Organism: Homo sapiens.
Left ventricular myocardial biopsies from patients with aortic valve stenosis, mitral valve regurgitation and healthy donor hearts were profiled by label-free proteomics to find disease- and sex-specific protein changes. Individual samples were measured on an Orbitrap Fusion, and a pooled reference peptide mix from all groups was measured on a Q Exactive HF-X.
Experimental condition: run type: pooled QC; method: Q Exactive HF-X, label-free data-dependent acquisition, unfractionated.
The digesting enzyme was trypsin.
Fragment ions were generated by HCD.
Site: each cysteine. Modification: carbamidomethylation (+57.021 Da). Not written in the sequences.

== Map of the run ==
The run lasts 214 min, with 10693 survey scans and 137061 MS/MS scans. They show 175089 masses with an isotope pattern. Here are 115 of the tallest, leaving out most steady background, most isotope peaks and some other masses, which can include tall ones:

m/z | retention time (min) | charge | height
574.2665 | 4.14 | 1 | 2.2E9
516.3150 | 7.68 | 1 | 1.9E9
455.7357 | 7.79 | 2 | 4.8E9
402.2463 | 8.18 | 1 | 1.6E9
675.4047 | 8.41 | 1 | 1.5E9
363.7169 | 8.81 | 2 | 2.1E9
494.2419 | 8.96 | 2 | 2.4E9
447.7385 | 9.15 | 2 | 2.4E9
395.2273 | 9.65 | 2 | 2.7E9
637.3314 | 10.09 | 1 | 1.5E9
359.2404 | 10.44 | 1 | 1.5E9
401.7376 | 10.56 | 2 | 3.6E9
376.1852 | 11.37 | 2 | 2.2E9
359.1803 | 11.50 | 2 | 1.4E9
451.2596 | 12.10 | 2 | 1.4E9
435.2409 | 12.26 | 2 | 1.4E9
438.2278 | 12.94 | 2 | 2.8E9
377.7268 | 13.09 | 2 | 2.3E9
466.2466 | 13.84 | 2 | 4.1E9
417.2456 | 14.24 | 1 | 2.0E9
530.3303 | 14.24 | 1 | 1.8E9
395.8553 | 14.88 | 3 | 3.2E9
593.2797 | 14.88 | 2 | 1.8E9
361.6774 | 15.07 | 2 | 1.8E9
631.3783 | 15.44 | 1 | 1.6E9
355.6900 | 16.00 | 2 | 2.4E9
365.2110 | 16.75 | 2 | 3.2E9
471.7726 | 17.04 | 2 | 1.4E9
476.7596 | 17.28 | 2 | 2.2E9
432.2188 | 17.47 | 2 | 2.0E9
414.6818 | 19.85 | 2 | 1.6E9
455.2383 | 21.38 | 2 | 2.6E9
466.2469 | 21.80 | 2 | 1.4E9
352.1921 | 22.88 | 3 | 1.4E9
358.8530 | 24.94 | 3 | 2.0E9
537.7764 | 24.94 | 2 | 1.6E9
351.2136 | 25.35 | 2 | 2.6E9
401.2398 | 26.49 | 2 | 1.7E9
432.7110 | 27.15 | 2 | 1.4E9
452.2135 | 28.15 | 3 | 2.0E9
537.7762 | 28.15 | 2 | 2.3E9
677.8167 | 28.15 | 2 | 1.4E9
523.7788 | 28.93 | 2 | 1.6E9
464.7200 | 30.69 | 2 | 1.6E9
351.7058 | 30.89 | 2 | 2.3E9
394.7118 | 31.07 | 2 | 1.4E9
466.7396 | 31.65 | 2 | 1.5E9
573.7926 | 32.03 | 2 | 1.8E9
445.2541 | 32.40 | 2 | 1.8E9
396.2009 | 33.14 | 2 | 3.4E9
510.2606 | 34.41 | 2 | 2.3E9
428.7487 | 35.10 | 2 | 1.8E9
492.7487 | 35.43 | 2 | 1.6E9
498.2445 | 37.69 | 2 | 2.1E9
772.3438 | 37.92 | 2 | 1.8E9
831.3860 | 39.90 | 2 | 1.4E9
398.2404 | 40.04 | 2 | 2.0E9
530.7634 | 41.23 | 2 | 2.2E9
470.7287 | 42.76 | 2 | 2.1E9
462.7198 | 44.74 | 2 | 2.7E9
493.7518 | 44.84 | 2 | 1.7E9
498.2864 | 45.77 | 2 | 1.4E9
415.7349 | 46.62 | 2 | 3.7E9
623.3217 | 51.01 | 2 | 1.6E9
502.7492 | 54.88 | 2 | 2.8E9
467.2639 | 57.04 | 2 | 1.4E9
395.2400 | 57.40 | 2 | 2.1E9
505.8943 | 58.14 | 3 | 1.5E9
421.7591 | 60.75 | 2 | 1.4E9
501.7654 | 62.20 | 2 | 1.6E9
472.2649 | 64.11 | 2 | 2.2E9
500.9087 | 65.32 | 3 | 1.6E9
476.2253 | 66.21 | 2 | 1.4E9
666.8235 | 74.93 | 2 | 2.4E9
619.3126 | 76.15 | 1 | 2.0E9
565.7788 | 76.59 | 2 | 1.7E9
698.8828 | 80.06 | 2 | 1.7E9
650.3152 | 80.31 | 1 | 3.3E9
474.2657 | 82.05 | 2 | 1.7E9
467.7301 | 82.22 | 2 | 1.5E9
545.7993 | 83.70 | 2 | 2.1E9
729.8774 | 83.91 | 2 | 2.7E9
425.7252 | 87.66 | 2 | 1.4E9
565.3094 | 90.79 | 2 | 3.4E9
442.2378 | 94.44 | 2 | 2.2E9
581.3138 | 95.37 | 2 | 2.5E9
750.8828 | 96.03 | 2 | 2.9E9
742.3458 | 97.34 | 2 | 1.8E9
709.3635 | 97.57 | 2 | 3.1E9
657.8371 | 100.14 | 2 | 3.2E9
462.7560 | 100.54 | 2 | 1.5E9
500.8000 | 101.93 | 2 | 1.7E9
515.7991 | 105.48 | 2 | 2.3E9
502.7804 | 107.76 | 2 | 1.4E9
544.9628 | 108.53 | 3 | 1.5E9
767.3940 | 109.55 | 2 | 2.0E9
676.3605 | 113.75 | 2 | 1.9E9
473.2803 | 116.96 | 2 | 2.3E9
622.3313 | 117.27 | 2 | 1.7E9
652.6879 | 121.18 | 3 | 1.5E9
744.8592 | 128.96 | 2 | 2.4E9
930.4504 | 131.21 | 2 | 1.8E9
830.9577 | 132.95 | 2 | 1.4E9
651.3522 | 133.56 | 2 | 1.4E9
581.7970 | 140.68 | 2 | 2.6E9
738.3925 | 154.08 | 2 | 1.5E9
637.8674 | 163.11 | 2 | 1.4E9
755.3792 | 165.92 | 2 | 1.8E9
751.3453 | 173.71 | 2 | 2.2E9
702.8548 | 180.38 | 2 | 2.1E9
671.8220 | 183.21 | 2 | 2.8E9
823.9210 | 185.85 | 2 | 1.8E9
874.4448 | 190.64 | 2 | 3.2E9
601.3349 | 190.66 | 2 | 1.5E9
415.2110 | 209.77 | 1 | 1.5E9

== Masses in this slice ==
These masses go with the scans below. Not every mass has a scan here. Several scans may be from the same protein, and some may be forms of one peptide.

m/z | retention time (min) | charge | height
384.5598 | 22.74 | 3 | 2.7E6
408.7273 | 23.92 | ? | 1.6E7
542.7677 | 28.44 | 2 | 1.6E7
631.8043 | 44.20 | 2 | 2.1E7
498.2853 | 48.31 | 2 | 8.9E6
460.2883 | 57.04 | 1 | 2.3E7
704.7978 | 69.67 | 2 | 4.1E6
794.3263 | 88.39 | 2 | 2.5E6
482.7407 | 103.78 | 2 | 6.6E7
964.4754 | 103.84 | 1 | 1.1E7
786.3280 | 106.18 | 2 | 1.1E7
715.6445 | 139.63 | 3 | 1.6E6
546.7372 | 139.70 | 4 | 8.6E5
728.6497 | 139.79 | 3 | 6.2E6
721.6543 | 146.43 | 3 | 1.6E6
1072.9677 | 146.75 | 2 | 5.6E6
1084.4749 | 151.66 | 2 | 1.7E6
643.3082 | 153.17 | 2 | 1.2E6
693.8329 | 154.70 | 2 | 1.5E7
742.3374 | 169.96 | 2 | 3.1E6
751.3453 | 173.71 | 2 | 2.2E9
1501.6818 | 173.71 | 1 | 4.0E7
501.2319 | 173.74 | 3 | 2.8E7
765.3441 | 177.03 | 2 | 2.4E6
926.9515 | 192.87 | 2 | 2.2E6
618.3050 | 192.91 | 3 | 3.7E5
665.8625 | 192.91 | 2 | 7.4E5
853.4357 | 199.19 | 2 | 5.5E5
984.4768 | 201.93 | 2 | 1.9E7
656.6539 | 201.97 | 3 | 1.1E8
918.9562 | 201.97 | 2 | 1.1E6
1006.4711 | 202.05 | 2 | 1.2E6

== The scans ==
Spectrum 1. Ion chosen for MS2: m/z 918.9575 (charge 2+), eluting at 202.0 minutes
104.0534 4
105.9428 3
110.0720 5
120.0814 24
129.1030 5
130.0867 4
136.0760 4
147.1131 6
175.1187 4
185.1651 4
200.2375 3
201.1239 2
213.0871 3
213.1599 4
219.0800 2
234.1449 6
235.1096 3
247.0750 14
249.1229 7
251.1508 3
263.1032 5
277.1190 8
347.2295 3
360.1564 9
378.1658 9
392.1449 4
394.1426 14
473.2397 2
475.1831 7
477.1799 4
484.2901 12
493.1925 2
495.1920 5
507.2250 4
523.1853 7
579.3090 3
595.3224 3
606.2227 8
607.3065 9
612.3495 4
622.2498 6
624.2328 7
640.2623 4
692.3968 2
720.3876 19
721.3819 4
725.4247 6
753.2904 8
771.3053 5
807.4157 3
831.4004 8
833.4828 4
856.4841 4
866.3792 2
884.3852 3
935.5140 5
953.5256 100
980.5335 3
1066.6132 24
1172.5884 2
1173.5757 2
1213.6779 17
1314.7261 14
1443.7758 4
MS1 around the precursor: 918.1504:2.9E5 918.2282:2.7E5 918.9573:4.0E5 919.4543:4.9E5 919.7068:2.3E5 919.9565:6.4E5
Peak labels: 147.11 [y1 +K], 234.14 [y2 +S], 347.23 [y3 +I], 484.29 [y4 +H], 612.35 [y5 +Q], 725.42 [y6 +L], 856.48 [y7 +M], 953.53 [y8 +P], 1066.61 [y9 +L], 1213.68 [y10 +F], 1314.73 [y11 +T], 1443.78 [y12 +E], 247.08 [b2 +MD], 394.14 [b3 +F], 523.19 [b4 +E], 624.23 [b5 +T], 771.31 [b6 +F], 884.39 [b7 +L], 129.10 [y1-H2O], 130.09 [y1-NH3], 595.32 [y5-NH3], 935.51 [y8-H2O], 606.22 [b5-H2O], 753.29 [b6-H2O], 866.38 [b7-H2O], 219.08 [a2], 495.19 [a4], 201.12 [int IS], 235.11 [int DF-CO], 249.12 [int TF], 251.15 [int HI], 263.10 [int DF], 277.12 [int FE], 360.16 [int FET-H2O], 378.17 [int FET], 392.14 [int DFE], 493.19 [int DFET], 607.31 [int PMLQH], 720.39 [int PMLQHI], 104.05 [M immonium], 110.07 [H immonium], 120.08 [F immonium]
Peptide candidates:
1. MDFETFLPMLQHISK [firm, 99%]
Source protein: Myosin light chain 3 (MYL3, P08590)

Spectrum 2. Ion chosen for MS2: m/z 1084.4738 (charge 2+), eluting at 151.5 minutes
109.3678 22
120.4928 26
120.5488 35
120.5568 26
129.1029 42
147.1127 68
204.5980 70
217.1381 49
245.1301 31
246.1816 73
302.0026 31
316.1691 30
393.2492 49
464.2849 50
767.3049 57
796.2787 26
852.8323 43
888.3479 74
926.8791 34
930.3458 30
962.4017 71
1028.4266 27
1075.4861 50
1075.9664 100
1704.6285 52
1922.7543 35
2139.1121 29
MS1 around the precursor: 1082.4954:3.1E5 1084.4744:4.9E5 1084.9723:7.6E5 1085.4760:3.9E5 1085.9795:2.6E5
Peak labels: 147.11 [y1 +K], 246.18 [y2 +V], 393.25 [y3 +F], 464.28 [y4 +A], 926.88 [y16 2+], 962.40 [y17 2+ +A], 245.13 [b2 +LM], 316.17 [b3 +A], 767.30 [b7], 1704.63 [b15], 1922.75 [b17 +AF], 129.10 [y1-H2O], 217.14 [a2], 1075.49 [precursor-H2O 2+], 1075.97 [precursor-NH3 2+]
Peptide candidates:
1. LMAGQEDSNGCINYEAFVK with a sodium ion in place of a proton (+21.982 Da) (unlocalised) [tentative, 40%]
2. none of these [tentative, 60%]
Source protein: Myosin light chain 3 (MYL3, P08590) (or a close relative), if the peptide is right

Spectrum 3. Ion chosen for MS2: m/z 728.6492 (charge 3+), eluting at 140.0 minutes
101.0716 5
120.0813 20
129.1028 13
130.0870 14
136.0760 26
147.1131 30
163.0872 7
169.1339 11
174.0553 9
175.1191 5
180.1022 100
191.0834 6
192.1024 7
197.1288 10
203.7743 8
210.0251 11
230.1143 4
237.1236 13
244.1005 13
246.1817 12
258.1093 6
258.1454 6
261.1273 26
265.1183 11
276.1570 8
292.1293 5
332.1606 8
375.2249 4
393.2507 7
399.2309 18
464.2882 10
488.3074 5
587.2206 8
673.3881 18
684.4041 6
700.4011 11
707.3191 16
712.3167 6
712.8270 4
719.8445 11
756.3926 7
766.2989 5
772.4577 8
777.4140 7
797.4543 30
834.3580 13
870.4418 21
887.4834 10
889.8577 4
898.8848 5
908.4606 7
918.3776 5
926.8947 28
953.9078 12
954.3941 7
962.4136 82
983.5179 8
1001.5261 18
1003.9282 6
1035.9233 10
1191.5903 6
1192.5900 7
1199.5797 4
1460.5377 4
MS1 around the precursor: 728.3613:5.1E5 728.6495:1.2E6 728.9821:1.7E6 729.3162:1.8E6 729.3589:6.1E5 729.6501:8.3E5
Peak labels: 147.11 [y1 +K], 246.18 [y2 +V], 393.25 [y3 +F], 197.13 [y3 2+], 464.29 [y4 +A], 756.39 [y6 +YE], 870.44 [y7 +N], 983.52 [y8 +I], 834.36 [y14 2+], 926.89 [y16 2+ +GQ], 962.41 [y17 2+ +A], 1035.92 [y18 2+ +M[Oxidation]], 261.13 [b2 +LM[Oxidation]], 332.16 [b3 +A], 129.10 [y1-H2O], 130.09 [y1-NH3], 918.38 [y16-NH3 2+], 953.91 [y17-NH3 2+], 1003.93 [y18-CH4SO 2+], 707.32 [precursor-CH4SO 3+], 230.11 [int QE-CO], 258.11 [int QE], 101.07 [Q immonium], 120.08 [F immonium], 136.08 [Y immonium]
Peptide candidates:
1. LM[Oxidation]AGQEDSNGCINYEAFVK and a sodium ion in place of a proton (+21.982 Da), position not fixed by the fragments [good, 90%]
Source protein: Myosin light chain 3 (MYL3, P08590) (or a close relative)

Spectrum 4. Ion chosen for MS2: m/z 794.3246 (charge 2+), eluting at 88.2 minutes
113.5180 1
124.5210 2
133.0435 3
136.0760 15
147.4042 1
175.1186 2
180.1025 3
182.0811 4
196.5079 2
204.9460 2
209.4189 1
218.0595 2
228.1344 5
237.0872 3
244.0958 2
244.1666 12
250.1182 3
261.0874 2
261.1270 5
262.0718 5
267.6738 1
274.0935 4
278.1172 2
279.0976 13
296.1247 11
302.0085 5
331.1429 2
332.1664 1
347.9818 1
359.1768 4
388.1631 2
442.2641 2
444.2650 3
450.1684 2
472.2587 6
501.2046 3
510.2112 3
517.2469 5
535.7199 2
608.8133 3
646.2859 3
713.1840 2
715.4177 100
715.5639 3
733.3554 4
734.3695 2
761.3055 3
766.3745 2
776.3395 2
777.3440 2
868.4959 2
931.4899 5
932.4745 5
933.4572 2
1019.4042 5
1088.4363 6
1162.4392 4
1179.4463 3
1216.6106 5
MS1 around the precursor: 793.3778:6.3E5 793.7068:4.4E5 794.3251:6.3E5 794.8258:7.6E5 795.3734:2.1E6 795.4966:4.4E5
Peak labels: 182.08 [y1 +Y], 296.12 [y2 +N], 261.13 [b2 +LM[Oxidation]], 332.17 [b3 +A], 517.25 [b5 +GQ], 646.29 [b6 +E], 761.31 [b7 +D], 1019.40 [b10 +SNG], 1179.45 [b11 +C], 279.10 [y2-NH3], 331.14 [int GCI], 388.16 [int CIN], 133.04 [C(cam) immonium], 136.08 [Y immonium]
Peptide candidates:
1. LM[Oxidation]AGQEDSNGCINY [firm, 99%]
Source protein: Myosin light chain 3 (MYL3, P08590) (or a close relative)

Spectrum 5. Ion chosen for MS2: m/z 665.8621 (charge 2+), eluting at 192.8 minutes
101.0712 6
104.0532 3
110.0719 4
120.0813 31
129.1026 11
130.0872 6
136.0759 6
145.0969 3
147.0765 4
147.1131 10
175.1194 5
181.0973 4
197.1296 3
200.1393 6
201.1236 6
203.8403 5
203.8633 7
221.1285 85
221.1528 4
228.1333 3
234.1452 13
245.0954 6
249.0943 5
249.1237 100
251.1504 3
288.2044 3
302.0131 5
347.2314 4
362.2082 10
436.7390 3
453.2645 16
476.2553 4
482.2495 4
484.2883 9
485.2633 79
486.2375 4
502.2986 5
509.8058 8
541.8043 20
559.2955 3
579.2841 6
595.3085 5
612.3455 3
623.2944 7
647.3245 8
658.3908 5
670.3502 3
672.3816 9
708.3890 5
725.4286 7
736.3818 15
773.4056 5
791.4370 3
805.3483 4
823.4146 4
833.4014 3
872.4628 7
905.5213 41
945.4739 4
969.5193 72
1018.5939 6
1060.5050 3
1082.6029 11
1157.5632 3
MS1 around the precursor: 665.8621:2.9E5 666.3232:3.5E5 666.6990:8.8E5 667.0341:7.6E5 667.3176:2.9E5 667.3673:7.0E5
Compared with scan 1, the neutral mass is about 506.19 Da lighter. The peaks in common include scan 1's y1, y2, y3, y4, y5 and y6.
Peak labels: 147.11 [y1 +K], 234.15 [y2 +S], 347.23 [y3 +I], 484.29 [y4 +H], 612.35 [y5 +Q], 725.43 [y6 +L], 872.46 [y7 +M[Oxidation]], 436.74 [y7 2+], 969.52 [y8 +P], 485.26 [y8 2+], 1082.60 [y9 +L], 541.80 [y9 2+], 249.12 [b2 +TF], 362.21 [b3 +L], 129.10 [y1-H2O], 130.09 [y1-NH3], 905.52 [y8-CH4SO], 453.26 [y8-CH4SO 2+], 476.26 [y8-H2O 2+], 509.81 [y9-CH4SO 2+], 221.13 [a2], 201.12 [int IS], 245.10 [int PM[Oxidation]], 251.15 [int HI], 486.24 [int PM[Oxidation]LQ], 623.29 [int PM[Oxidation]LQH], 736.38 [int PM[Oxidation]LQHI], 101.07 [Q immonium], 104.05 [M immonium], 110.07 [H immonium], 120.08 [F immonium]
Peptide candidates:
1. TFLPM[Oxidation]LQHISK [firm, 99%]
Source protein: Myosin light chain 3 (MYL3, P08590)

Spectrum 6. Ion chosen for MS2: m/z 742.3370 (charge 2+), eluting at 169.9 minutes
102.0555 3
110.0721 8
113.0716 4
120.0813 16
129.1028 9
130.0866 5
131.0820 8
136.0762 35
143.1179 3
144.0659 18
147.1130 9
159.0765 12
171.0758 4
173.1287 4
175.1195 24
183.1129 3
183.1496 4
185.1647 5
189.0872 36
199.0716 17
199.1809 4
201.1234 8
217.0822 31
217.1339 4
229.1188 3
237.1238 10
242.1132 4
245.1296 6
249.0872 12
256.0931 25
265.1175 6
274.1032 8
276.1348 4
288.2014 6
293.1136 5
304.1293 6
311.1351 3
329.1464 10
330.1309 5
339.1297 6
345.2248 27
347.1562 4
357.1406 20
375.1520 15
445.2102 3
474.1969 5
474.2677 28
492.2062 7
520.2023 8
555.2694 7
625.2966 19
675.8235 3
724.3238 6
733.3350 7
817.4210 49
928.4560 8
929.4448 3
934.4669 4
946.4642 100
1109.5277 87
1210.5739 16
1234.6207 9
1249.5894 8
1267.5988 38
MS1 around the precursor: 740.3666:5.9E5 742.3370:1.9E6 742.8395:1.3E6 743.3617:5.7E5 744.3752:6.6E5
Peak labels: 175.12 [y1 +R], 288.20 [y2 +L], 345.22 [y3 +G], 474.27 [y4 +E], 817.42 [y7 +D[Dehydrated]FV], 946.46 [y8 +E], 1109.53 [y9 +Y], 555.27 [y9 2+], 1210.57 [y10 +T], 1267.60 [y11 +G], 217.08 [b2 +DT], 274.10 [b3 +G], 375.15 [b4 +T], 928.46 [y8-H2O], 929.44 [y8-NH3], 1249.59 [y11-H2O], 625.30 [y11-H2O 2+], 675.82 [y12-H2O 2+], 199.07 [b2-H2O], 256.09 [b3-H2O], 357.14 [b4-H2O], 520.20 [b5-H2O], 189.09 [a2], 347.16 [a4], 733.34 [precursor-H2O 2+], 131.08 [int TG-CO], 159.08 [int TG], 201.12 [int VE-CO], 229.12 [int VE], 237.12 [int TY-CO], 265.12 [int TY], 293.11 [int YE], 102.06 [E immonium], 120.08 [F immonium], 136.08 [Y immonium]
Peptide candidates:
1. DTGTYED[Dehydrated]FVEGLR [good, 85%]
2. none of these [speculative, 15%]
Source protein: Myosin light chain 3 (MYL3, P08590)

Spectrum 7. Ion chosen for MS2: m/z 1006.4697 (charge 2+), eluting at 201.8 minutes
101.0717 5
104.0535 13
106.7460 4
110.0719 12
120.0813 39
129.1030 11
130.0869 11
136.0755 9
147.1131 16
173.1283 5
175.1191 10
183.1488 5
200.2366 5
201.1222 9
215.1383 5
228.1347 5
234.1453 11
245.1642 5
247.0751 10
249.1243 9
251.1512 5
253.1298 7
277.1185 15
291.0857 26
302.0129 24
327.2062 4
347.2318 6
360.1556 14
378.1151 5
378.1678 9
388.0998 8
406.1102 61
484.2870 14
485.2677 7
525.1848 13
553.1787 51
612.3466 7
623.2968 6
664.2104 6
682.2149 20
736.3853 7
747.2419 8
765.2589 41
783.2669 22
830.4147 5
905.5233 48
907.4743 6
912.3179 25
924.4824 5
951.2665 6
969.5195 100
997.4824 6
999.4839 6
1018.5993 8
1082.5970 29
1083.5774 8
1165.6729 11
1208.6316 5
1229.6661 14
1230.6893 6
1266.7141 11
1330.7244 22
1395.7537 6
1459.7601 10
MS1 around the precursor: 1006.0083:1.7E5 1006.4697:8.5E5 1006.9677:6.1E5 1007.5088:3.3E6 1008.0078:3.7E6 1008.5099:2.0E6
Against scan 5, this peptide measures about 681.22 Da heavier. Shared peaks include that scan's y1, y2, y3, y4, y5, y8, y8 2+ and y9.
Peak labels: 147.11 [y1 +K], 234.15 [y2 +S], 347.23 [y3 +I], 484.29 [y4 +H], 612.35 [y5 +Q], 969.52 [y8 +PM[Oxidation]L], 485.27 [y8 2+], 1082.60 [y9 +L], 1229.67 [y10 +F], 1330.72 [y11 +T], 1459.76 [y12 +E], 291.09 [b2 +[Formyl]-MM], 406.11 [b3 +D], 553.18 [b4 +F], 682.21 [b5 +E], 783.27 [b6 +T], 129.10 [y1-H2O], 130.09 [y1-NH3], 905.52 [y8-CH4SO], 1018.60 [y9-CH4SO], 1165.67 [y10-CH4SO], 1266.71 [y11-CH4SO], 388.10 [b3-H2O], 664.21 [b5-H2O], 765.26 [b6-H2O], 912.32 [b7-H2O], 378.12 [a3], 525.18 [a4], 173.13 [int IS-CO], 201.12 [int IS], 247.08 [int MD], 249.12 [int TF], 251.15 [int HI], 277.12 [int FE], 360.16 [int FET-H2O], 378.17 [int FET], 623.30 [int PM[Oxidation]LQH], 736.39 [int PM[Oxidation]LQHI], 101.07 [Q immonium], 104.05 [M immonium], 110.07 [H immonium], 120.08 [F immonium]
Peptide candidates:
1. [Formyl]-MMDFETFLPM[Oxidation]LQHISK [fair, 80%]
2. [Formyl]-MMDFETFLP[Oxidation]MLQHISK [speculative, 10%]
Too few site-determining ions to place the modification firmly.
Source protein: Myosin light chain 3 (MYL3, P08590)

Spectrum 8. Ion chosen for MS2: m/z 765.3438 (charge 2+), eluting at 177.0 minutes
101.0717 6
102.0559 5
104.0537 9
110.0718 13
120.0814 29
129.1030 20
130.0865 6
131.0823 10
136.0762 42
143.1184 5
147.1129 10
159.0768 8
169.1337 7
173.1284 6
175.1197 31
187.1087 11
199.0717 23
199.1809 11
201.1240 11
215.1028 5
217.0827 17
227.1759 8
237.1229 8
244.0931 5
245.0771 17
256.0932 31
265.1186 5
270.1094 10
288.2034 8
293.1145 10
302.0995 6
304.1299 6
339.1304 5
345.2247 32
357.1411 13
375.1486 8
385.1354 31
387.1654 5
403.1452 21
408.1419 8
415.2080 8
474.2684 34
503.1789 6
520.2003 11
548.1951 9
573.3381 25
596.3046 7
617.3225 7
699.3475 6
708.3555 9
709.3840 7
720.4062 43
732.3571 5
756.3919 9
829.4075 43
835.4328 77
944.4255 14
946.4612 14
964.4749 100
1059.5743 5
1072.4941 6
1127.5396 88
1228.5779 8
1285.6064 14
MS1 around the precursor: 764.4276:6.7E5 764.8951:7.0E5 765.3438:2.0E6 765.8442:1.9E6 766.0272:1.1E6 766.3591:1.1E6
Relative to scan 6, the neutral mass is about 46.01 Da heavier. Recurring here: that scan's y1, y2, y3 and y4.
Peak labels: 175.12 [y1 +R], 288.20 [y2 +L], 345.22 [y3 +G], 474.27 [y4 +E], 573.34 [y5 +V], 720.41 [y6 +F], 835.43 [y7 +D], 964.47 [y8 +E], 1127.54 [y9 +Y], 1228.58 [y10 +T], 1285.61 [y11 +G], 245.08 [b2 +[Formyl]-DT], 302.10 [b3 +G], 403.15 [b4 +T], 946.46 [y8-H2O], 385.14 [b4-H2O], 548.20 [b5-H2O], 217.08 [a2], 375.15 [a4], 131.08 [int TG-CO], 159.08 [int TG], 237.12 [int TY-CO], 265.12 [int TY], 293.11 [int YE], 408.14 [int YED], 102.06 [E immonium], 120.08 [F immonium], 136.08 [Y immonium]
Peptide candidates:
1. [Formyl]-DTGTYEDFVEGLR [fair, 70%]
2. DT[Formyl]GTYEDFVEGLR [speculative, 10%]
3. DTGT[Formyl]YEDFVEGLR [speculative, 5%]
Too few site-determining ions to place the modification firmly.
Source protein: Myosin light chain 3 (MYL3, P08590)

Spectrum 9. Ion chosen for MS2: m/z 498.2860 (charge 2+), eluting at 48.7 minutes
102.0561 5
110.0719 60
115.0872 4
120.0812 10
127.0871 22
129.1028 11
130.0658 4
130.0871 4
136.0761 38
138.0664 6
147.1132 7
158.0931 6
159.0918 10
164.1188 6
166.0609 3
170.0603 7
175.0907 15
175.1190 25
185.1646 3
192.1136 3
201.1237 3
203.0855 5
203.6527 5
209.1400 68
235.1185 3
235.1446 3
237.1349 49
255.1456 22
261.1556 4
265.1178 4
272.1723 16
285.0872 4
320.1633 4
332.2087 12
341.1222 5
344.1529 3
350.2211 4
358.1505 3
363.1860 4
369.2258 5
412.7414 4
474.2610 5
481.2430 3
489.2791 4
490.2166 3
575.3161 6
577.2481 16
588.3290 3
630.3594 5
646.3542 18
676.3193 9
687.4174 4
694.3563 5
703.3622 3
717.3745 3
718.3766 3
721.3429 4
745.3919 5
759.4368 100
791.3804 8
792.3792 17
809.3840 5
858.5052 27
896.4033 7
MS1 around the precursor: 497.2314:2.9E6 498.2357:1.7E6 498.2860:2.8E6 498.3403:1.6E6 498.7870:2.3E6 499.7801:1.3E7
Peak labels: 175.12 [y1 +R], 575.32 [y5], 646.35 [y6 +A], 759.44 [y7 +L], 858.51 [y8 +V], 237.13 [b2 +HV], 350.22 [b3 +L], 158.09 [y1-NH3], 344.15 [y3-NH3], 332.21 [b3-H2O], 209.14 [a2], 489.28 [precursor-H2O 2+], 102.06 [E immonium], 110.07 [H immonium]
Peptide candidates:
1. HVLATLGER [firm, 99%]
Source protein: Myosin light chain 3 (MYL3, P08590)

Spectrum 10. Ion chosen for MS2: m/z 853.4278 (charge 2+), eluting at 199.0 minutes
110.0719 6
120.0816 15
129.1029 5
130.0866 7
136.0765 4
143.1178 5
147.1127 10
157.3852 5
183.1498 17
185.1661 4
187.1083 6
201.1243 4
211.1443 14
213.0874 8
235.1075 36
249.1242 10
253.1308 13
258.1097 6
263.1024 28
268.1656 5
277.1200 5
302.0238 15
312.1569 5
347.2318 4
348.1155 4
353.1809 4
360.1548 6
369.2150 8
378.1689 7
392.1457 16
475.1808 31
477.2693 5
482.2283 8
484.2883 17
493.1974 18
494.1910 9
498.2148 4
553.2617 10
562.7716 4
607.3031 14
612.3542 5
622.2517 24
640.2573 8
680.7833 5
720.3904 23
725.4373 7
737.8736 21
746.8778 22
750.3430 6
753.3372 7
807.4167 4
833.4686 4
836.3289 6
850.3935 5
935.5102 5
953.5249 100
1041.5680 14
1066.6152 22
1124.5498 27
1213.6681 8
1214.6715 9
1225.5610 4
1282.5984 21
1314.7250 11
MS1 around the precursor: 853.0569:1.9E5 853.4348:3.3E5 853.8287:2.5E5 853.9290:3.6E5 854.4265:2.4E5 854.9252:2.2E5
Against scan 1, this peptide measures about 131.06 Da lighter. The peaks in common include that scan's y3, y4, y5, y6, y8, y9, y10 and y11. Shifted by that mass: scan 1's b6 to 640.26 (b5 here), b7 to 753.34 (b6 here).
Peak labels: 147.11 [y1 +K], 347.23 [y3 +IS], 484.29 [y4 +H], 612.35 [y5 +Q], 725.44 [y6 +L], 953.52 [y8 +PM], 477.27 [y8 2+], 1066.62 [y9 +L], 1213.67 [y10 +F], 1314.73 [y11 +T], 263.10 [b2 +DF], 392.15 [b3 +E], 493.20 [b4 +T], 640.26 [b5 +F], 753.34 [b6 +L], 850.39 [b7 +P], 129.10 [y1-H2O], 130.09 [y1-NH3], 935.51 [y8-H2O], 475.18 [b4-H2O], 622.25 [b5-H2O], 235.11 [a2], 183.15 [int LP-CO], 201.12 [int IS], 211.14 [int LP], 249.12 [int TF], 277.12 [int FE], 360.15 [int FET-H2O], 378.17 [int FET], 607.30 [int PMLQH], 720.39 [int PMLQHI], 110.07 [H immonium], 120.08 [F immonium], 1214.67 [y10 M+1]
Peptide candidates:
1. DFETFLPMLQHISK [good, 90%]
Source protein: Myosin light chain 3 (MYL3, P08590)

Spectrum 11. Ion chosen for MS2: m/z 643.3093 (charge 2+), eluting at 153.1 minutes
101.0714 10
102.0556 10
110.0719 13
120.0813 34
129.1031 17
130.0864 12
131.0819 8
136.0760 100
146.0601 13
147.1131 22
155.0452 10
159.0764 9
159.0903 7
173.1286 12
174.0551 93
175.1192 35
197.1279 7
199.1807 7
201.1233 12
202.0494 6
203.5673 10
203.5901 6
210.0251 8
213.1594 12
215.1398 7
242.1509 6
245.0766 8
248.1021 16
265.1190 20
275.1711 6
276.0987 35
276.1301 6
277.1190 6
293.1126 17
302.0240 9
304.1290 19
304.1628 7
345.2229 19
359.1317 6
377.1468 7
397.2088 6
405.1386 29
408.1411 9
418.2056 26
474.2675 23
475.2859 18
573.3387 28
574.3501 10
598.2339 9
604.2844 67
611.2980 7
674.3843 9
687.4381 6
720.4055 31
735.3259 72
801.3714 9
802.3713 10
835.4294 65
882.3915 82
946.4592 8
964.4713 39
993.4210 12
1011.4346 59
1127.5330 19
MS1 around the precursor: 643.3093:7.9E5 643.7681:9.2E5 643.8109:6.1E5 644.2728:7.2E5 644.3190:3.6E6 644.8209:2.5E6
Against scan 6, the neutral mass is about 198.06 Da lighter. The peaks in common include scan 6's y1, y3 and y4.
Peak labels: 175.12 [y1 +R], 345.22 [y3 +GL], 474.27 [y4 +E], 573.34 [y5 +V], 720.41 [y6 +F], 835.43 [y7 +D], 964.47 [y8 +E], 1127.53 [y9 +Y], 159.08 [b2 +GT], 946.46 [y8-H2O], 304.13 [b3-H2O], 131.08 [a2], 408.14 [int YED], 102.06 [E immonium], 120.08 [F immonium], 136.08 [Y immonium]
Peptide candidates:
1. GTYEDFVEGLR [firm, 99%]
Source protein: Myosin light chain 3 (MYL3, P08590) (or a close relative)

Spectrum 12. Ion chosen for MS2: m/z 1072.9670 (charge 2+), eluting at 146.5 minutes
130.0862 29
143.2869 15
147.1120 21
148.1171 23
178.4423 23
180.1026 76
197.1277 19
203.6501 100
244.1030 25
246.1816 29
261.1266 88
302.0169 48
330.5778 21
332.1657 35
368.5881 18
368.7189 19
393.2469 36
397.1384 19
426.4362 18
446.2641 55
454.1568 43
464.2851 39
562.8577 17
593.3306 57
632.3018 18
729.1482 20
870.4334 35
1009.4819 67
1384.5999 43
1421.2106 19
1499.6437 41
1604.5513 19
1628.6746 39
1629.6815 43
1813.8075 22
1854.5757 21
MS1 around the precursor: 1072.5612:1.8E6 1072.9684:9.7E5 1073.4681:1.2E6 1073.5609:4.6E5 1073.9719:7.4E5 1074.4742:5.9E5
Against scan 3, this peptide measures about 39.01 Da lighter. Shared peaks include that scan's b2, b3, y1, y2, y3, y4 and y7.
Peak labels: 147.11 [y1 +K], 246.18 [y2 +V], 393.25 [y3 +F], 464.29 [y4 +A], 593.33 [y5 +E], 870.43 [y7 +NY], 1384.60 [y12], 1499.64 [y13 +D], 1628.67 [y14 +E], 261.13 [b2 +LM[Oxidation]], 332.17 [b3 +A], 130.09 [y1-NH3], 197.13 [b2-CH4SO], 1629.68 [y14 M+1]
Peptide candidates:
1. LM[Oxidation]AGQEDSN[Ammonia-loss]GCINYEAFVK [fair, 70%]
2. none of these [speculative, 30%]
Source protein: Myosin light chain 3 (MYL3, P08590) (or a close relative), if the peptide is right

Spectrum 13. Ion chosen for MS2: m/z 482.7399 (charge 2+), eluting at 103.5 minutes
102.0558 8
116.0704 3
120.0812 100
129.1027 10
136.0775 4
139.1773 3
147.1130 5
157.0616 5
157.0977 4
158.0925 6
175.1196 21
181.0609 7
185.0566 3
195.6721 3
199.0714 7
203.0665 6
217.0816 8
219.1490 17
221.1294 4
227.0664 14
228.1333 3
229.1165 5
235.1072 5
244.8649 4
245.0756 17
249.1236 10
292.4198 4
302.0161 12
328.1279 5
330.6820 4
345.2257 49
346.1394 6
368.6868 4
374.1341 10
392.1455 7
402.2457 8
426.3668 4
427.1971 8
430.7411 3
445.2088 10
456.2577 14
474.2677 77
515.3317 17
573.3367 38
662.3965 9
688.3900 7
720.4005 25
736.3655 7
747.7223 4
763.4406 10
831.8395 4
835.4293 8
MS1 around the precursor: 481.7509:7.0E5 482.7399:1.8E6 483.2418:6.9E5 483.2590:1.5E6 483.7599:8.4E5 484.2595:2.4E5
Compared with scan 11, this peptide measures about 321.14 Da lighter. Recurring here: scan 11's y1, y3, y4, y5, y6 and y7.
Peak labels: 175.12 [y1 +R], 345.23 [y3 +GL], 474.27 [y4 +E], 573.34 [y5 +V], 720.40 [y6 +F], 835.43 [y7 +D], 245.08 [b2 +ED], 392.15 [b3 +F], 158.09 [y1-NH3], 456.26 [y4-H2O], 227.07 [b2-H2O], 374.13 [b3-H2O], 102.06 [a1], 217.08 [a2], 229.12 [int VE], 120.08 [F immonium]
Peptide candidates:
1. EDFVEGLR [firm, 99%]
Source protein: Myosin light chain 3 (MYL3, P08590) (or a close relative)

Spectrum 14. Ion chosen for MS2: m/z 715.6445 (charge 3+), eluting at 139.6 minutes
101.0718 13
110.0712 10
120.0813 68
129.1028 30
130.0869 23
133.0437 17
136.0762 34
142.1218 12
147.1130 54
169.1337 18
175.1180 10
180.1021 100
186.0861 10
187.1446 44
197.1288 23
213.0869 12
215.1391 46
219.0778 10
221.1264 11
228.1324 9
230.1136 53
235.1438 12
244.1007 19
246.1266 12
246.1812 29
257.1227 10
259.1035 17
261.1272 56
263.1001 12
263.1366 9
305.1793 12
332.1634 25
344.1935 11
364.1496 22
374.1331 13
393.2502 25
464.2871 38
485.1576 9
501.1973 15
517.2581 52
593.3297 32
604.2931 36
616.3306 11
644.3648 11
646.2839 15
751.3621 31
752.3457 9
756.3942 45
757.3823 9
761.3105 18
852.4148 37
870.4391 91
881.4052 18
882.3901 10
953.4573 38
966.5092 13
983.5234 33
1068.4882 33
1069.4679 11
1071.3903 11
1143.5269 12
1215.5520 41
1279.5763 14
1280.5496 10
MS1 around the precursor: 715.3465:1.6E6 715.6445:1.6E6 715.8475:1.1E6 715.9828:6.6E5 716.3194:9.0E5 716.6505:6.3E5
Against scan 3, the neutral mass is about 39.01 Da lighter. Shared peaks include that scan's y1, y2, y3, y3 2+, y4, y6, y7 and y8.
Peak labels: 147.11 [y1 +K], 246.18 [y2 +V], 393.25 [y3 +F], 197.13 [y3 2+], 464.29 [y4 +A], 593.33 [y5 +E], 756.39 [y6 +Y], 870.44 [y7 +N], 983.52 [y8 +I], 261.13 [b2 +LM[Oxidation]], 332.16 [b3 +A], 646.28 [b6 +GQE], 761.31 [b7 +D], 129.10 [y1-H2O], 130.09 [y1-NH3], 1279.58 [y11-H2O], 186.09 [int GQ], 219.08 [int M[Oxidation]A], 228.13 [int IN], 257.12 [int AGQ], 364.15 [int YEA], 101.07 [Q immonium], 120.08 [F immonium], 133.04 [C(cam) immonium], 136.08 [Y immonium]
Peptide candidates:
1. LM[Oxidation]AGQEDSN[Ammonia-loss]GCINYEAFVK [fair, 70%]
2. none of these [speculative, 30%]
Source protein: Myosin light chain 3 (MYL3, P08590) (or a close relative), if the peptide is right

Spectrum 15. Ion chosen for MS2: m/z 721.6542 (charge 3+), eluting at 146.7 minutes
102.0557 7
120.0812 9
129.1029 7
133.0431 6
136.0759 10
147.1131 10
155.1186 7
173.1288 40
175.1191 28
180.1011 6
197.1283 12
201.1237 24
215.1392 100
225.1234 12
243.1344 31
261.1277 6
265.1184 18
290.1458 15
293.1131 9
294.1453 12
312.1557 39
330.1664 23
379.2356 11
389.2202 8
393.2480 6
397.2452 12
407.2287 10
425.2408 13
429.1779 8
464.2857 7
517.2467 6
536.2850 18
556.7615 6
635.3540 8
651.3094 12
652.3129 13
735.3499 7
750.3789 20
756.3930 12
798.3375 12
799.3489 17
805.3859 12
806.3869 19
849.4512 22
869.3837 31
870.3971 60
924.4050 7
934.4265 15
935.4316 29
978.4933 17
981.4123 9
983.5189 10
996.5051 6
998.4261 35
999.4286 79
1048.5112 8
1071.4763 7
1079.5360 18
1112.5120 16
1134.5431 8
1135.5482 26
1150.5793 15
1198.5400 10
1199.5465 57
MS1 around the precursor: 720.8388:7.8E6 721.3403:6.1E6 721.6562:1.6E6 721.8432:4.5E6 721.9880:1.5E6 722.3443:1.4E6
Against scan 3, this peptide measures about 20.99 Da lighter. Shared peaks include scan 3's b2, y1, y3, y3 2+, y4, y6 and y8.
Peak labels: 147.11 [y1 +K], 393.25 [y3 +FV], 197.13 [y3 2+], 464.29 [y4 +A], 756.39 [y6 +YE], 983.52 [y8 +IN], 261.13 [b2 +LM[Oxidation]], 517.25 [b5 +AGQ], 129.10 [y1-H2O], 102.06 [E immonium], 120.08 [F immonium], 133.04 [C(cam) immonium], 136.08 [Y immonium]
Peptide candidates:
1. LM[Oxidation]AGQEDSN[Deamidated]GCINYEAFVK [tentative, 60%]
2. LM[Oxidation]AGQEDSNGCINYEAFVK selected as M+1 [speculative, 10%]
3. none of these [speculative, 30%]
The extra dalton could be deamidation or an isotope peak.
Source protein: Myosin light chain 3 (MYL3, P08590) (or a close relative), if the peptide is right

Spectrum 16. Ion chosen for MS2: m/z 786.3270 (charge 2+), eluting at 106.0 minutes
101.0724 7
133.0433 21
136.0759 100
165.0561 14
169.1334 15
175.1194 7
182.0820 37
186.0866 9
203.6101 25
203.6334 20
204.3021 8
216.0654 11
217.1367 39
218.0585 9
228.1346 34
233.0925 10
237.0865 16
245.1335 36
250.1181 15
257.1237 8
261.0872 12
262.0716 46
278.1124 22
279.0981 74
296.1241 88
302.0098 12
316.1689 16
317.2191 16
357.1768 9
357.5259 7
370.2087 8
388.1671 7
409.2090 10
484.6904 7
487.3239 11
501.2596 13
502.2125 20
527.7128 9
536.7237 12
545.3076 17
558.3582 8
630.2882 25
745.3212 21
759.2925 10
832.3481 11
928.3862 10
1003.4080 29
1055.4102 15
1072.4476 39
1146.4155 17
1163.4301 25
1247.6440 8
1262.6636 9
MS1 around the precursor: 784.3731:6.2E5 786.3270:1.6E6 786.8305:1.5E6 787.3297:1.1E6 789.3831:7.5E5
Relative to scan 4, the neutral mass is about 16.00 Da lighter. The peaks in common include that scan's y1 and y2. Shifted by that mass: scan 4's b2 to 245.13, b3 to 316.17, b6 to 630.29, b7 to 745.32, b10 to 1003.41.
Peak labels: 182.08 [y1 +Y], 296.12 [y2 +N], 409.21 [y3 +I], 245.13 [b2 +LM], 316.17 [b3 +A], 630.29 [b6 +GQE], 745.32 [b7 +D], 832.35 [b8 +S], 1003.41 [b10 +NG], 1163.43 [b11 +C], 278.11 [y2-H2O], 279.10 [y2-NH3], 928.39 [b9-H2O], 1146.42 [b11-NH3], 217.14 [a2], 186.09 [int GQ], 218.06 [int GC], 228.13 [int IN], 257.12 [int AGQ], 388.17 [int CIN], 101.07 [Q immonium], 133.04 [C(cam) immonium], 136.08 [Y immonium]
Peptide candidates:
1. LMAGQEDSNGCINY [firm, 99%]
Source protein: Myosin light chain 3 (MYL3, P08590) (or a close relative)

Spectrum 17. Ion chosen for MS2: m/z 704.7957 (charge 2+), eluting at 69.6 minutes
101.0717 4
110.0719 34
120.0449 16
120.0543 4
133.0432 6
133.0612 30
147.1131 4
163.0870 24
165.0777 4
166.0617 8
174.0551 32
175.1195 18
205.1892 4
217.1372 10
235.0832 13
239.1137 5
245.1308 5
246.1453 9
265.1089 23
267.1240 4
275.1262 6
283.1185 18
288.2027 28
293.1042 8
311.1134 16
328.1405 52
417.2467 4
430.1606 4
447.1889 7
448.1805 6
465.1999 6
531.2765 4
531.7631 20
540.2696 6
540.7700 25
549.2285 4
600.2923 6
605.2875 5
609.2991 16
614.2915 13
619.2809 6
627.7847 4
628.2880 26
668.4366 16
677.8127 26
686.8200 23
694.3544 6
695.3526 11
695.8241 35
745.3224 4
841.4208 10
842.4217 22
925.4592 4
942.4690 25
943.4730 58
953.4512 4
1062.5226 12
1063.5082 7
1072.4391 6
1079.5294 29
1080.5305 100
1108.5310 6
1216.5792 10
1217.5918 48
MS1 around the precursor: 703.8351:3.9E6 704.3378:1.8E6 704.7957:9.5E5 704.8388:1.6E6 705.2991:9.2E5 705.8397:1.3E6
Compared with scan 16, the neutral mass is about 163.06 Da lighter. Recurring here: that scan's b2 and b7. Shifted by that mass: that scan's y2 to 133.06 (y1 here), y3 to 246.15 (y2 here).
Peak labels: 133.06 [y1 +N], 246.15 [y2 +I], 245.13 [b2 +LM], 745.32 [b7], 217.14 [a2], 101.07 [Q immonium], 133.04 [C(cam) immonium]
Peptide candidates:
1. LMAGQEDSNGCIN [tentative, 60%]
2. none of these [tentative, 40%]
Source protein: Myosin light chain 3 (MYL3, P08590) (or a close relative), if the peptide is right

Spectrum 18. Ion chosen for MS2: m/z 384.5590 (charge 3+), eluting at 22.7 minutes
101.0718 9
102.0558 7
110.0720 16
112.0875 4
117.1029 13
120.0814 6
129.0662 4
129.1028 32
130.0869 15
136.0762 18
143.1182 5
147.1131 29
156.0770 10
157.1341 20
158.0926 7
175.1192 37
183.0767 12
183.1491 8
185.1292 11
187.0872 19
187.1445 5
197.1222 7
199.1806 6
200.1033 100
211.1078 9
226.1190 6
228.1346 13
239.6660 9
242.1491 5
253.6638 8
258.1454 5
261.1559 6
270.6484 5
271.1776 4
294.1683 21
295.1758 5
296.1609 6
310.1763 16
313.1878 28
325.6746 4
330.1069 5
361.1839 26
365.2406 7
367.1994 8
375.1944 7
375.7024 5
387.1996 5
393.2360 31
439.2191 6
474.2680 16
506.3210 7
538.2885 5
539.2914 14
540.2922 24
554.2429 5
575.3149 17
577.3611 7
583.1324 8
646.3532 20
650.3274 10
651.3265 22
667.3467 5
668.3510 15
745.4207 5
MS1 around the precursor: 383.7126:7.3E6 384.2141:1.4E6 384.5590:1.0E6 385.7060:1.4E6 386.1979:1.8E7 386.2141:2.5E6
Against scan 9, the neutral mass is about 156.10 Da heavier. The peaks in common include scan 9's y1, y5 and y6. Shifted by that mass: scan 9's b2 to 393.24 (b3 here), b3 to 506.32 (b4 here).
Peak labels: 175.12 [y1 +R], 361.18 [y3 +GE], 474.27 [y4 +L], 575.31 [y5 +T], 646.35 [y6 +A], 294.17 [b2 +RH], 393.24 [b3 +V], 197.12 [b3 2+], 506.32 [b4 +L], 253.66 [b4 2+], 577.36 [b5 +A], 158.09 [y1-NH3], 365.24 [a3], 102.06 [E immonium], 110.07 [H immonium], 112.09 [R-NH3 immonium]
Peptide candidates:
1. RHVLATLGER [firm, 99%]
Source protein: Myosin light chain 3 (MYL3, P08590)

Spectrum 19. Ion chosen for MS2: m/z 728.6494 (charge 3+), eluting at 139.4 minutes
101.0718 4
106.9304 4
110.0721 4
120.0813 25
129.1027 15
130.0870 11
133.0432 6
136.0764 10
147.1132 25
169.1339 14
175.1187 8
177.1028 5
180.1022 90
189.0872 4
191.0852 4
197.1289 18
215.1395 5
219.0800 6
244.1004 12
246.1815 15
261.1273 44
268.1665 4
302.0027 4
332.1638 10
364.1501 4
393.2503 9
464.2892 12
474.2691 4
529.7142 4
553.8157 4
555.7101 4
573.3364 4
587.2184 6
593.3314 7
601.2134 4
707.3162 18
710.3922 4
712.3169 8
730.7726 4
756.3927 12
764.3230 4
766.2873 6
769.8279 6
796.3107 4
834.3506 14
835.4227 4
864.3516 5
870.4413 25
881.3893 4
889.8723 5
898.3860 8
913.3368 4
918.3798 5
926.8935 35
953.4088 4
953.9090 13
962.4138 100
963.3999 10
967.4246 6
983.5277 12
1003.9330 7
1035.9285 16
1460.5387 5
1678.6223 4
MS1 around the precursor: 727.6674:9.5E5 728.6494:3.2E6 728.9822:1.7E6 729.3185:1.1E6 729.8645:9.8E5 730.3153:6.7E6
Same precursor as scan 3. Shared peaks include that scan's y4, y6, y7, y8, y14 2+, y16 2+, y17 2+ and y18 2+.
Peak labels: 147.11 [y1 +K], 246.18 [y2 +V], 393.25 [y3 +F], 197.13 [y3 2+], 464.29 [y4 +A], 593.33 [y5 +E], 756.39 [y6 +Y], 870.44 [y7 +N], 983.53 [y8 +I], 769.83 [y13 2+], 834.35 [y14 2+ +E], 898.39 [y15 2+ +Q], 926.89 [y16 2+ +G], 962.41 [y17 2+ +A], 1035.93 [y18 2+ +M[Oxidation]], 261.13 [b2 +LM[Oxidation]], 332.16 [b3 +A], 129.10 [y1-H2O], 130.09 [y1-NH3], 889.87 [y15-NH3 2+], 918.38 [y16-NH3 2+], 953.41 [y17-H2O 2+], 953.91 [y17-NH3 2+], 1003.93 [y18-CH4SO 2+], 268.17 [b3-CH4SO], 707.32 [precursor-CH4SO 3+], 191.09 [int M[Oxidation]A-CO], 219.08 [int M[Oxidation]A], 364.15 [int YEA], 101.07 [Q immonium], 120.08 [F immonium], 133.04 [C(cam) immonium], 136.08 [Y immonium]
Peptide candidates:
1. LM[Oxidation]AGQEDSNGCINYEAFVK with a sodium ion in place of a proton (+21.982 Da) (unlocalised) [good, 90%]
Source protein: Myosin light chain 3 (MYL3, P08590) (or a close relative)

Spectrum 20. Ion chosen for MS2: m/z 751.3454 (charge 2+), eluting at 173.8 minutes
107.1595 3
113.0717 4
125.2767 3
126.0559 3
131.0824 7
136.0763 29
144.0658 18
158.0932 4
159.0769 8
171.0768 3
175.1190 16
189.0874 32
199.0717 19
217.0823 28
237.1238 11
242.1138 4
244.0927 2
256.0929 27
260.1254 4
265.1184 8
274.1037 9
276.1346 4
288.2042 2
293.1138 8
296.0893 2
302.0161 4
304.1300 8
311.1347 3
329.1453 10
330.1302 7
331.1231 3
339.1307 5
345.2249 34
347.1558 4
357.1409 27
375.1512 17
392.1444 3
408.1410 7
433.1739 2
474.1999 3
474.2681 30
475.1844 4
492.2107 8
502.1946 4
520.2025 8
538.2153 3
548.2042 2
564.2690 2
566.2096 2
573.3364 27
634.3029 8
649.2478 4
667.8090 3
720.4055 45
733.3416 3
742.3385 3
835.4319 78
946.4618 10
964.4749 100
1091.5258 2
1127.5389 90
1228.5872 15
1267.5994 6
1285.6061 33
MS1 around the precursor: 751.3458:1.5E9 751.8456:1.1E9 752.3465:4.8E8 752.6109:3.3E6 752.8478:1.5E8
Relative to scan 6, the neutral mass is about 18.02 Da heavier. The peaks in common include scan 6's b2, b3, b4, y1, y2, y3 and y4. Moved by the same mass, divided by the ion's charge: scan 6's y7 to 835.43, y8 to 964.47, y9 to 1127.54, y9 2+ to 564.27, y10 to 1228.59.
Peak labels: 175.12 [y1 +R], 288.20 [y2 +L], 345.22 [y3 +G], 474.27 [y4 +E], 573.34 [y5 +V], 720.41 [y6 +F], 835.43 [y7 +D], 964.47 [y8 +E], 1127.54 [y9 +Y], 564.27 [y9 2+], 1228.59 [y10 +T], 1285.61 [y11 +G], 217.08 [b2 +DT], 274.10 [b3 +G], 375.15 [b4 +T], 538.22 [b5 +Y], 158.09 [y1-NH3], 946.46 [y8-H2O], 1267.60 [y11-H2O], 634.30 [y11-H2O 2+], 199.07 [b2-H2O], 256.09 [b3-H2O], 357.14 [b4-H2O], 520.20 [b5-H2O], 649.25 [b6-H2O], 189.09 [a2], 347.16 [a4], 742.34 [precursor-H2O 2+], 131.08 [int TG-CO], 159.08 [int TG], 237.12 [int TY-CO], 242.11 [int TGT-H2O], 260.13 [int TGT], 265.12 [int TY], 293.11 [int YE], 392.14 [int EDF], 408.14 [int YED], 136.08 [Y immonium]
Peptide candidates:
1. DTGTYEDFVEGLR [firm, 99%]
Source protein: Myosin light chain 3 (MYL3, P08590)

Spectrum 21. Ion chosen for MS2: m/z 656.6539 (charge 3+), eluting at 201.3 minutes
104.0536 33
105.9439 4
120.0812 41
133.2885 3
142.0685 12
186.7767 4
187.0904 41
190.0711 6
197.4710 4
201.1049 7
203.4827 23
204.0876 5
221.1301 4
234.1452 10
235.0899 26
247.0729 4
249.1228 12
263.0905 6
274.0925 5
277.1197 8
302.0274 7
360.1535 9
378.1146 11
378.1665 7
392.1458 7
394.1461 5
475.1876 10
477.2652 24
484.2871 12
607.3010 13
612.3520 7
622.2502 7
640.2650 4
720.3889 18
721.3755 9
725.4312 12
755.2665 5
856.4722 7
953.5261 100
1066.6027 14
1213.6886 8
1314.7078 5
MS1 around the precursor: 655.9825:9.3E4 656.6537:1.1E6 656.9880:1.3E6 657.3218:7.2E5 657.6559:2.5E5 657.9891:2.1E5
Compared with scan 1, this peptide measures about 131.04 Da heavier. The two peak together, so the shorter may have broken off the longer in the ion source. Shared peaks include that scan's y4, y5, y6, y7, y8, y9, y10 and y11. Moved by the same mass: scan 1's b2 to 378.11 (b3 here), b5 to 755.27 (b6 here).
Peak labels: 234.15 [y2 +SK], 484.29 [y4 +HI], 612.35 [y5 +Q], 725.43 [y6 +L], 856.47 [y7 +M], 953.53 [y8 +P], 477.27 [y8 2+], 1066.60 [y9 +L], 1213.69 [y10 +F], 1314.71 [y11 +T], 263.09 [b2 +MM], 378.11 [b3 +D], 755.27 [b6 +FET], 235.09 [a2], 221.13 [int TF-CO], 247.07 [int MD], 249.12 [int TF], 277.12 [int FE], 360.15 [int FET-H2O], 378.17 [int FET], 392.15 [int DFE], 394.15 [int MDF], 607.30 [int PMLQH], 720.39 [int PMLQHI], 104.05 [M immonium], 120.08 [F immonium]
Peptide candidates:
1. MMDFETFLPMLQHISK [firm, 99%]
Source protein: Myosin light chain 3 (MYL3, P08590)

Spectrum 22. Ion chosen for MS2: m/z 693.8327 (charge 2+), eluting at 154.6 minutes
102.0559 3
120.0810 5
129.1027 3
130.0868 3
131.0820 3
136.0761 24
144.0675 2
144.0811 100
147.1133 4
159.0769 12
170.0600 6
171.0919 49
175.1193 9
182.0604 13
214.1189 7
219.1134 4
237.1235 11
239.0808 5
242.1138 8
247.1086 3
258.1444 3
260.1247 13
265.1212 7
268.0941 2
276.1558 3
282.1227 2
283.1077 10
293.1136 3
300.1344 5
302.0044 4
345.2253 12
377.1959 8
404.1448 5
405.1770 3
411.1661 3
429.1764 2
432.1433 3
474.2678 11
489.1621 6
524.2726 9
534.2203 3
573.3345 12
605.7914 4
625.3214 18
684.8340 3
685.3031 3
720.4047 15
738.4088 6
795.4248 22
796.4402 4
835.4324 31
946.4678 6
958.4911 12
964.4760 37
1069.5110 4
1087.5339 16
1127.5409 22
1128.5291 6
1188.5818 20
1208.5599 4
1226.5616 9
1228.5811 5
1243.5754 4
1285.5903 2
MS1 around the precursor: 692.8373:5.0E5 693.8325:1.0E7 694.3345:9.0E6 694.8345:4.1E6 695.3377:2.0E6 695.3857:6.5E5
Against scan 11, this peptide measures about 101.05 Da heavier. Shared peaks include scan 11's y1, y3, y4, y5, y6, y7, y8 and y9. Shifted by that mass: scan 11's b2 to 260.12 (b3 here).
Peak labels: 175.12 [y1 +R], 345.23 [y3 +GL], 474.27 [y4 +E], 573.33 [y5 +V], 720.40 [y6 +F], 835.43 [y7 +D], 964.48 [y8 +E], 1127.54 [y9 +Y], 1228.58 [y10 +T], 159.08 [b2 +TG], 260.12 [b3 +T], 946.47 [y8-H2O], 605.79 [y10-H2O 2+], 242.11 [b3-H2O], 405.18 [b4-H2O], 534.22 [b5-H2O], 131.08 [a2], 102.06 [E immonium], 120.08 [F immonium], 136.08 [Y immonium]
Peptide candidates:
1. TGTYEDFVEGLR [firm, 99%]
Source protein: Myosin light chain 3 (MYL3, P08590)

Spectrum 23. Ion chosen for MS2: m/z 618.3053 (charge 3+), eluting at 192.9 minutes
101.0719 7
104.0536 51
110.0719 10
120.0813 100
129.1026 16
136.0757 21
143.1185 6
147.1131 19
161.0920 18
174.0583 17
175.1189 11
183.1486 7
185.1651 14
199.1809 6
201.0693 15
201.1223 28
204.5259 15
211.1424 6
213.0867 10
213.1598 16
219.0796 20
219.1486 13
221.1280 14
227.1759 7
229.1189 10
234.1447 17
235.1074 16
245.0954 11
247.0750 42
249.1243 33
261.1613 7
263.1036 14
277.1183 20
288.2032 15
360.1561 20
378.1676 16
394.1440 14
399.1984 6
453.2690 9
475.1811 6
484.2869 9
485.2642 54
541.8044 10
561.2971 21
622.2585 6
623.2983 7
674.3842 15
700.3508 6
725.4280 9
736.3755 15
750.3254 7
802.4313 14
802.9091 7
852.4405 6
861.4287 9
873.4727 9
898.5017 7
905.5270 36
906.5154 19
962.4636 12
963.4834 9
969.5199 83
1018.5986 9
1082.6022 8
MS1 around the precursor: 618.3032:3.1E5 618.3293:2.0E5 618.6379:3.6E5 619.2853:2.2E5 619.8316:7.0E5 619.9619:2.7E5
Compared with scan 1, the neutral mass is about 15.99 Da heavier. Shared peaks include that scan's b2, b3, y1, y2, y4 and y6. Shifted by that mass: scan 1's y8 to 969.52, y9 to 1082.60.
Peak labels: 147.11 [y1 +K], 234.14 [y2 +S], 484.29 [y4 +HI], 725.43 [y6 +LQ], 969.52 [y8 +PM[Oxidation]], 485.26 [y8 2+], 1082.60 [y9 +L], 541.80 [y9 2+], 861.43 [y14 2+], 247.08 [b2 +MD], 394.14 [b3 +F], 129.10 [y1-H2O], 1018.60 [y9-CH4SO], 219.08 [a2], 183.15 [int LP-CO], 201.12 [int IS], 211.14 [int LP], 221.13 [int TF-CO], 235.11 [int DF-CO], 245.10 [int PM[Oxidation]], 249.12 [int TF], 261.16 [int FL], 263.10 [int DF], 277.12 [int FE], 360.16 [int FET-H2O], 378.17 [int FET], 623.30 [int PM[Oxidation]LQH], 736.38 [int PM[Oxidation]LQHI], 101.07 [Q immonium], 104.05 [M immonium], 110.07 [H immonium], 120.08 [F immonium]
Peptide candidates:
1. MDFETFLPM[Oxidation]LQHISK [good, 90%]
2. MDFETFLP[Oxidation]MLQHISK [speculative, 10%]
Too few site-determining ions to place the modification firmly.
Source protein: Myosin light chain 3 (MYL3, P08590)

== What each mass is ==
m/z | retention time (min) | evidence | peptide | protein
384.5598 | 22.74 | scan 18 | RHVLATLGER | MYL3
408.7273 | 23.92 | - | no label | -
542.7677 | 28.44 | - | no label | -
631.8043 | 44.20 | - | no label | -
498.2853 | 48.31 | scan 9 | HVLATLGER | MYL3
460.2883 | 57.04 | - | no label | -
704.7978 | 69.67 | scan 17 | LMAGQEDSNGCIN (uncertain) | MYL3 (or a close relative), if the peptide is right
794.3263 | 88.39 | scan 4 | LM[Oxidation]AGQEDSNGCINY | MYL3 (or a close relative)
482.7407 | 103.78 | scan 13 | EDFVEGLR | MYL3 (or a close relative)
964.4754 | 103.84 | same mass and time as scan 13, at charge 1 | EDFVEGLR | MYL3 (or a close relative)
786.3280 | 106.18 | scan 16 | LMAGQEDSNGCINY | MYL3 (or a close relative)
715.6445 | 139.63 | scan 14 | LM[Oxidation]AGQEDSN[Ammonia-loss]GCINYEAFVK (uncertain) | MYL3 (or a close relative), if the peptide is right
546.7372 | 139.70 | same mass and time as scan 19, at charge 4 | LM[Oxidation]AGQEDSNGCINYEAFVK plus a sodium ion in place of a proton (+21.982 Da), site not determined | MYL3 (or a close relative)
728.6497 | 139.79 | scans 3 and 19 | LM[Oxidation]AGQEDSNGCINYEAFVK + a sodium ion in place of a proton (+21.982 Da) (site open) | MYL3 (or a close relative)
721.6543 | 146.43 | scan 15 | LM[Oxidation]AGQEDSN[Deamidated]GCINYEAFVK (uncertain) | MYL3 (or a close relative), if the peptide is right
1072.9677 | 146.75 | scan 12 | LM[Oxidation]AGQEDSN[Ammonia-loss]GCINYEAFVK (uncertain) | MYL3 (or a close relative), if the peptide is right
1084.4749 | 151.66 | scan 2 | LMAGQEDSNGCINYEAFVK, carrying a sodium ion in place of a proton (+21.982 Da) at an undetermined site (only a guess) | MYL3 (or a close relative), if the peptide is right
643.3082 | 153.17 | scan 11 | GTYEDFVEGLR | MYL3 (or a close relative)
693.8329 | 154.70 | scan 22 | TGTYEDFVEGLR | MYL3
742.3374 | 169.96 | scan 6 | DTGTYED[Dehydrated]FVEGLR | MYL3
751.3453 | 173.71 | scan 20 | DTGTYEDFVEGLR | MYL3
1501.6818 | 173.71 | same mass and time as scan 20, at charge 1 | DTGTYEDFVEGLR | MYL3
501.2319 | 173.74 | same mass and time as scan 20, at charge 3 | DTGTYEDFVEGLR | MYL3
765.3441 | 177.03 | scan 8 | [Formyl]-DTGTYEDFVEGLR (site uncertain) | MYL3
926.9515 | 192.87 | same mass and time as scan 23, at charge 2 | MDFETFLPM[Oxidation]LQHISK (site uncertain) | MYL3
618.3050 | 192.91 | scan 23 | MDFETFLPM[Oxidation]LQHISK (site uncertain) | MYL3
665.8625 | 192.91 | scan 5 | TFLPM[Oxidation]LQHISK | MYL3
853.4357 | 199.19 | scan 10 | DFETFLPMLQHISK | MYL3
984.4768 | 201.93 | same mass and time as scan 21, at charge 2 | MMDFETFLPMLQHISK | MYL3
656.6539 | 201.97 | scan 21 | MMDFETFLPMLQHISK | MYL3
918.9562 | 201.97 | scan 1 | MDFETFLPMLQHISK | MYL3
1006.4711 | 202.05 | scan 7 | [Formyl]-MMDFETFLPM[Oxidation]LQHISK (site uncertain) | MYL3

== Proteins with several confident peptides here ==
- Scans 1, 3, 4, 5, 6, 7, 8, 9, 10, 11, 13, 16, 18, 19, 20, 21, 22 and 23: 12 peptides of Myosin light chain 3 (MYL3, P08590). These scans cover residues 108-123, 126-138, 154-163 and 172-190 of its 195 residues. 4 of the peptides could also come from a close relative. Scans 2, 12, 14, 15 and 17 may belong here too.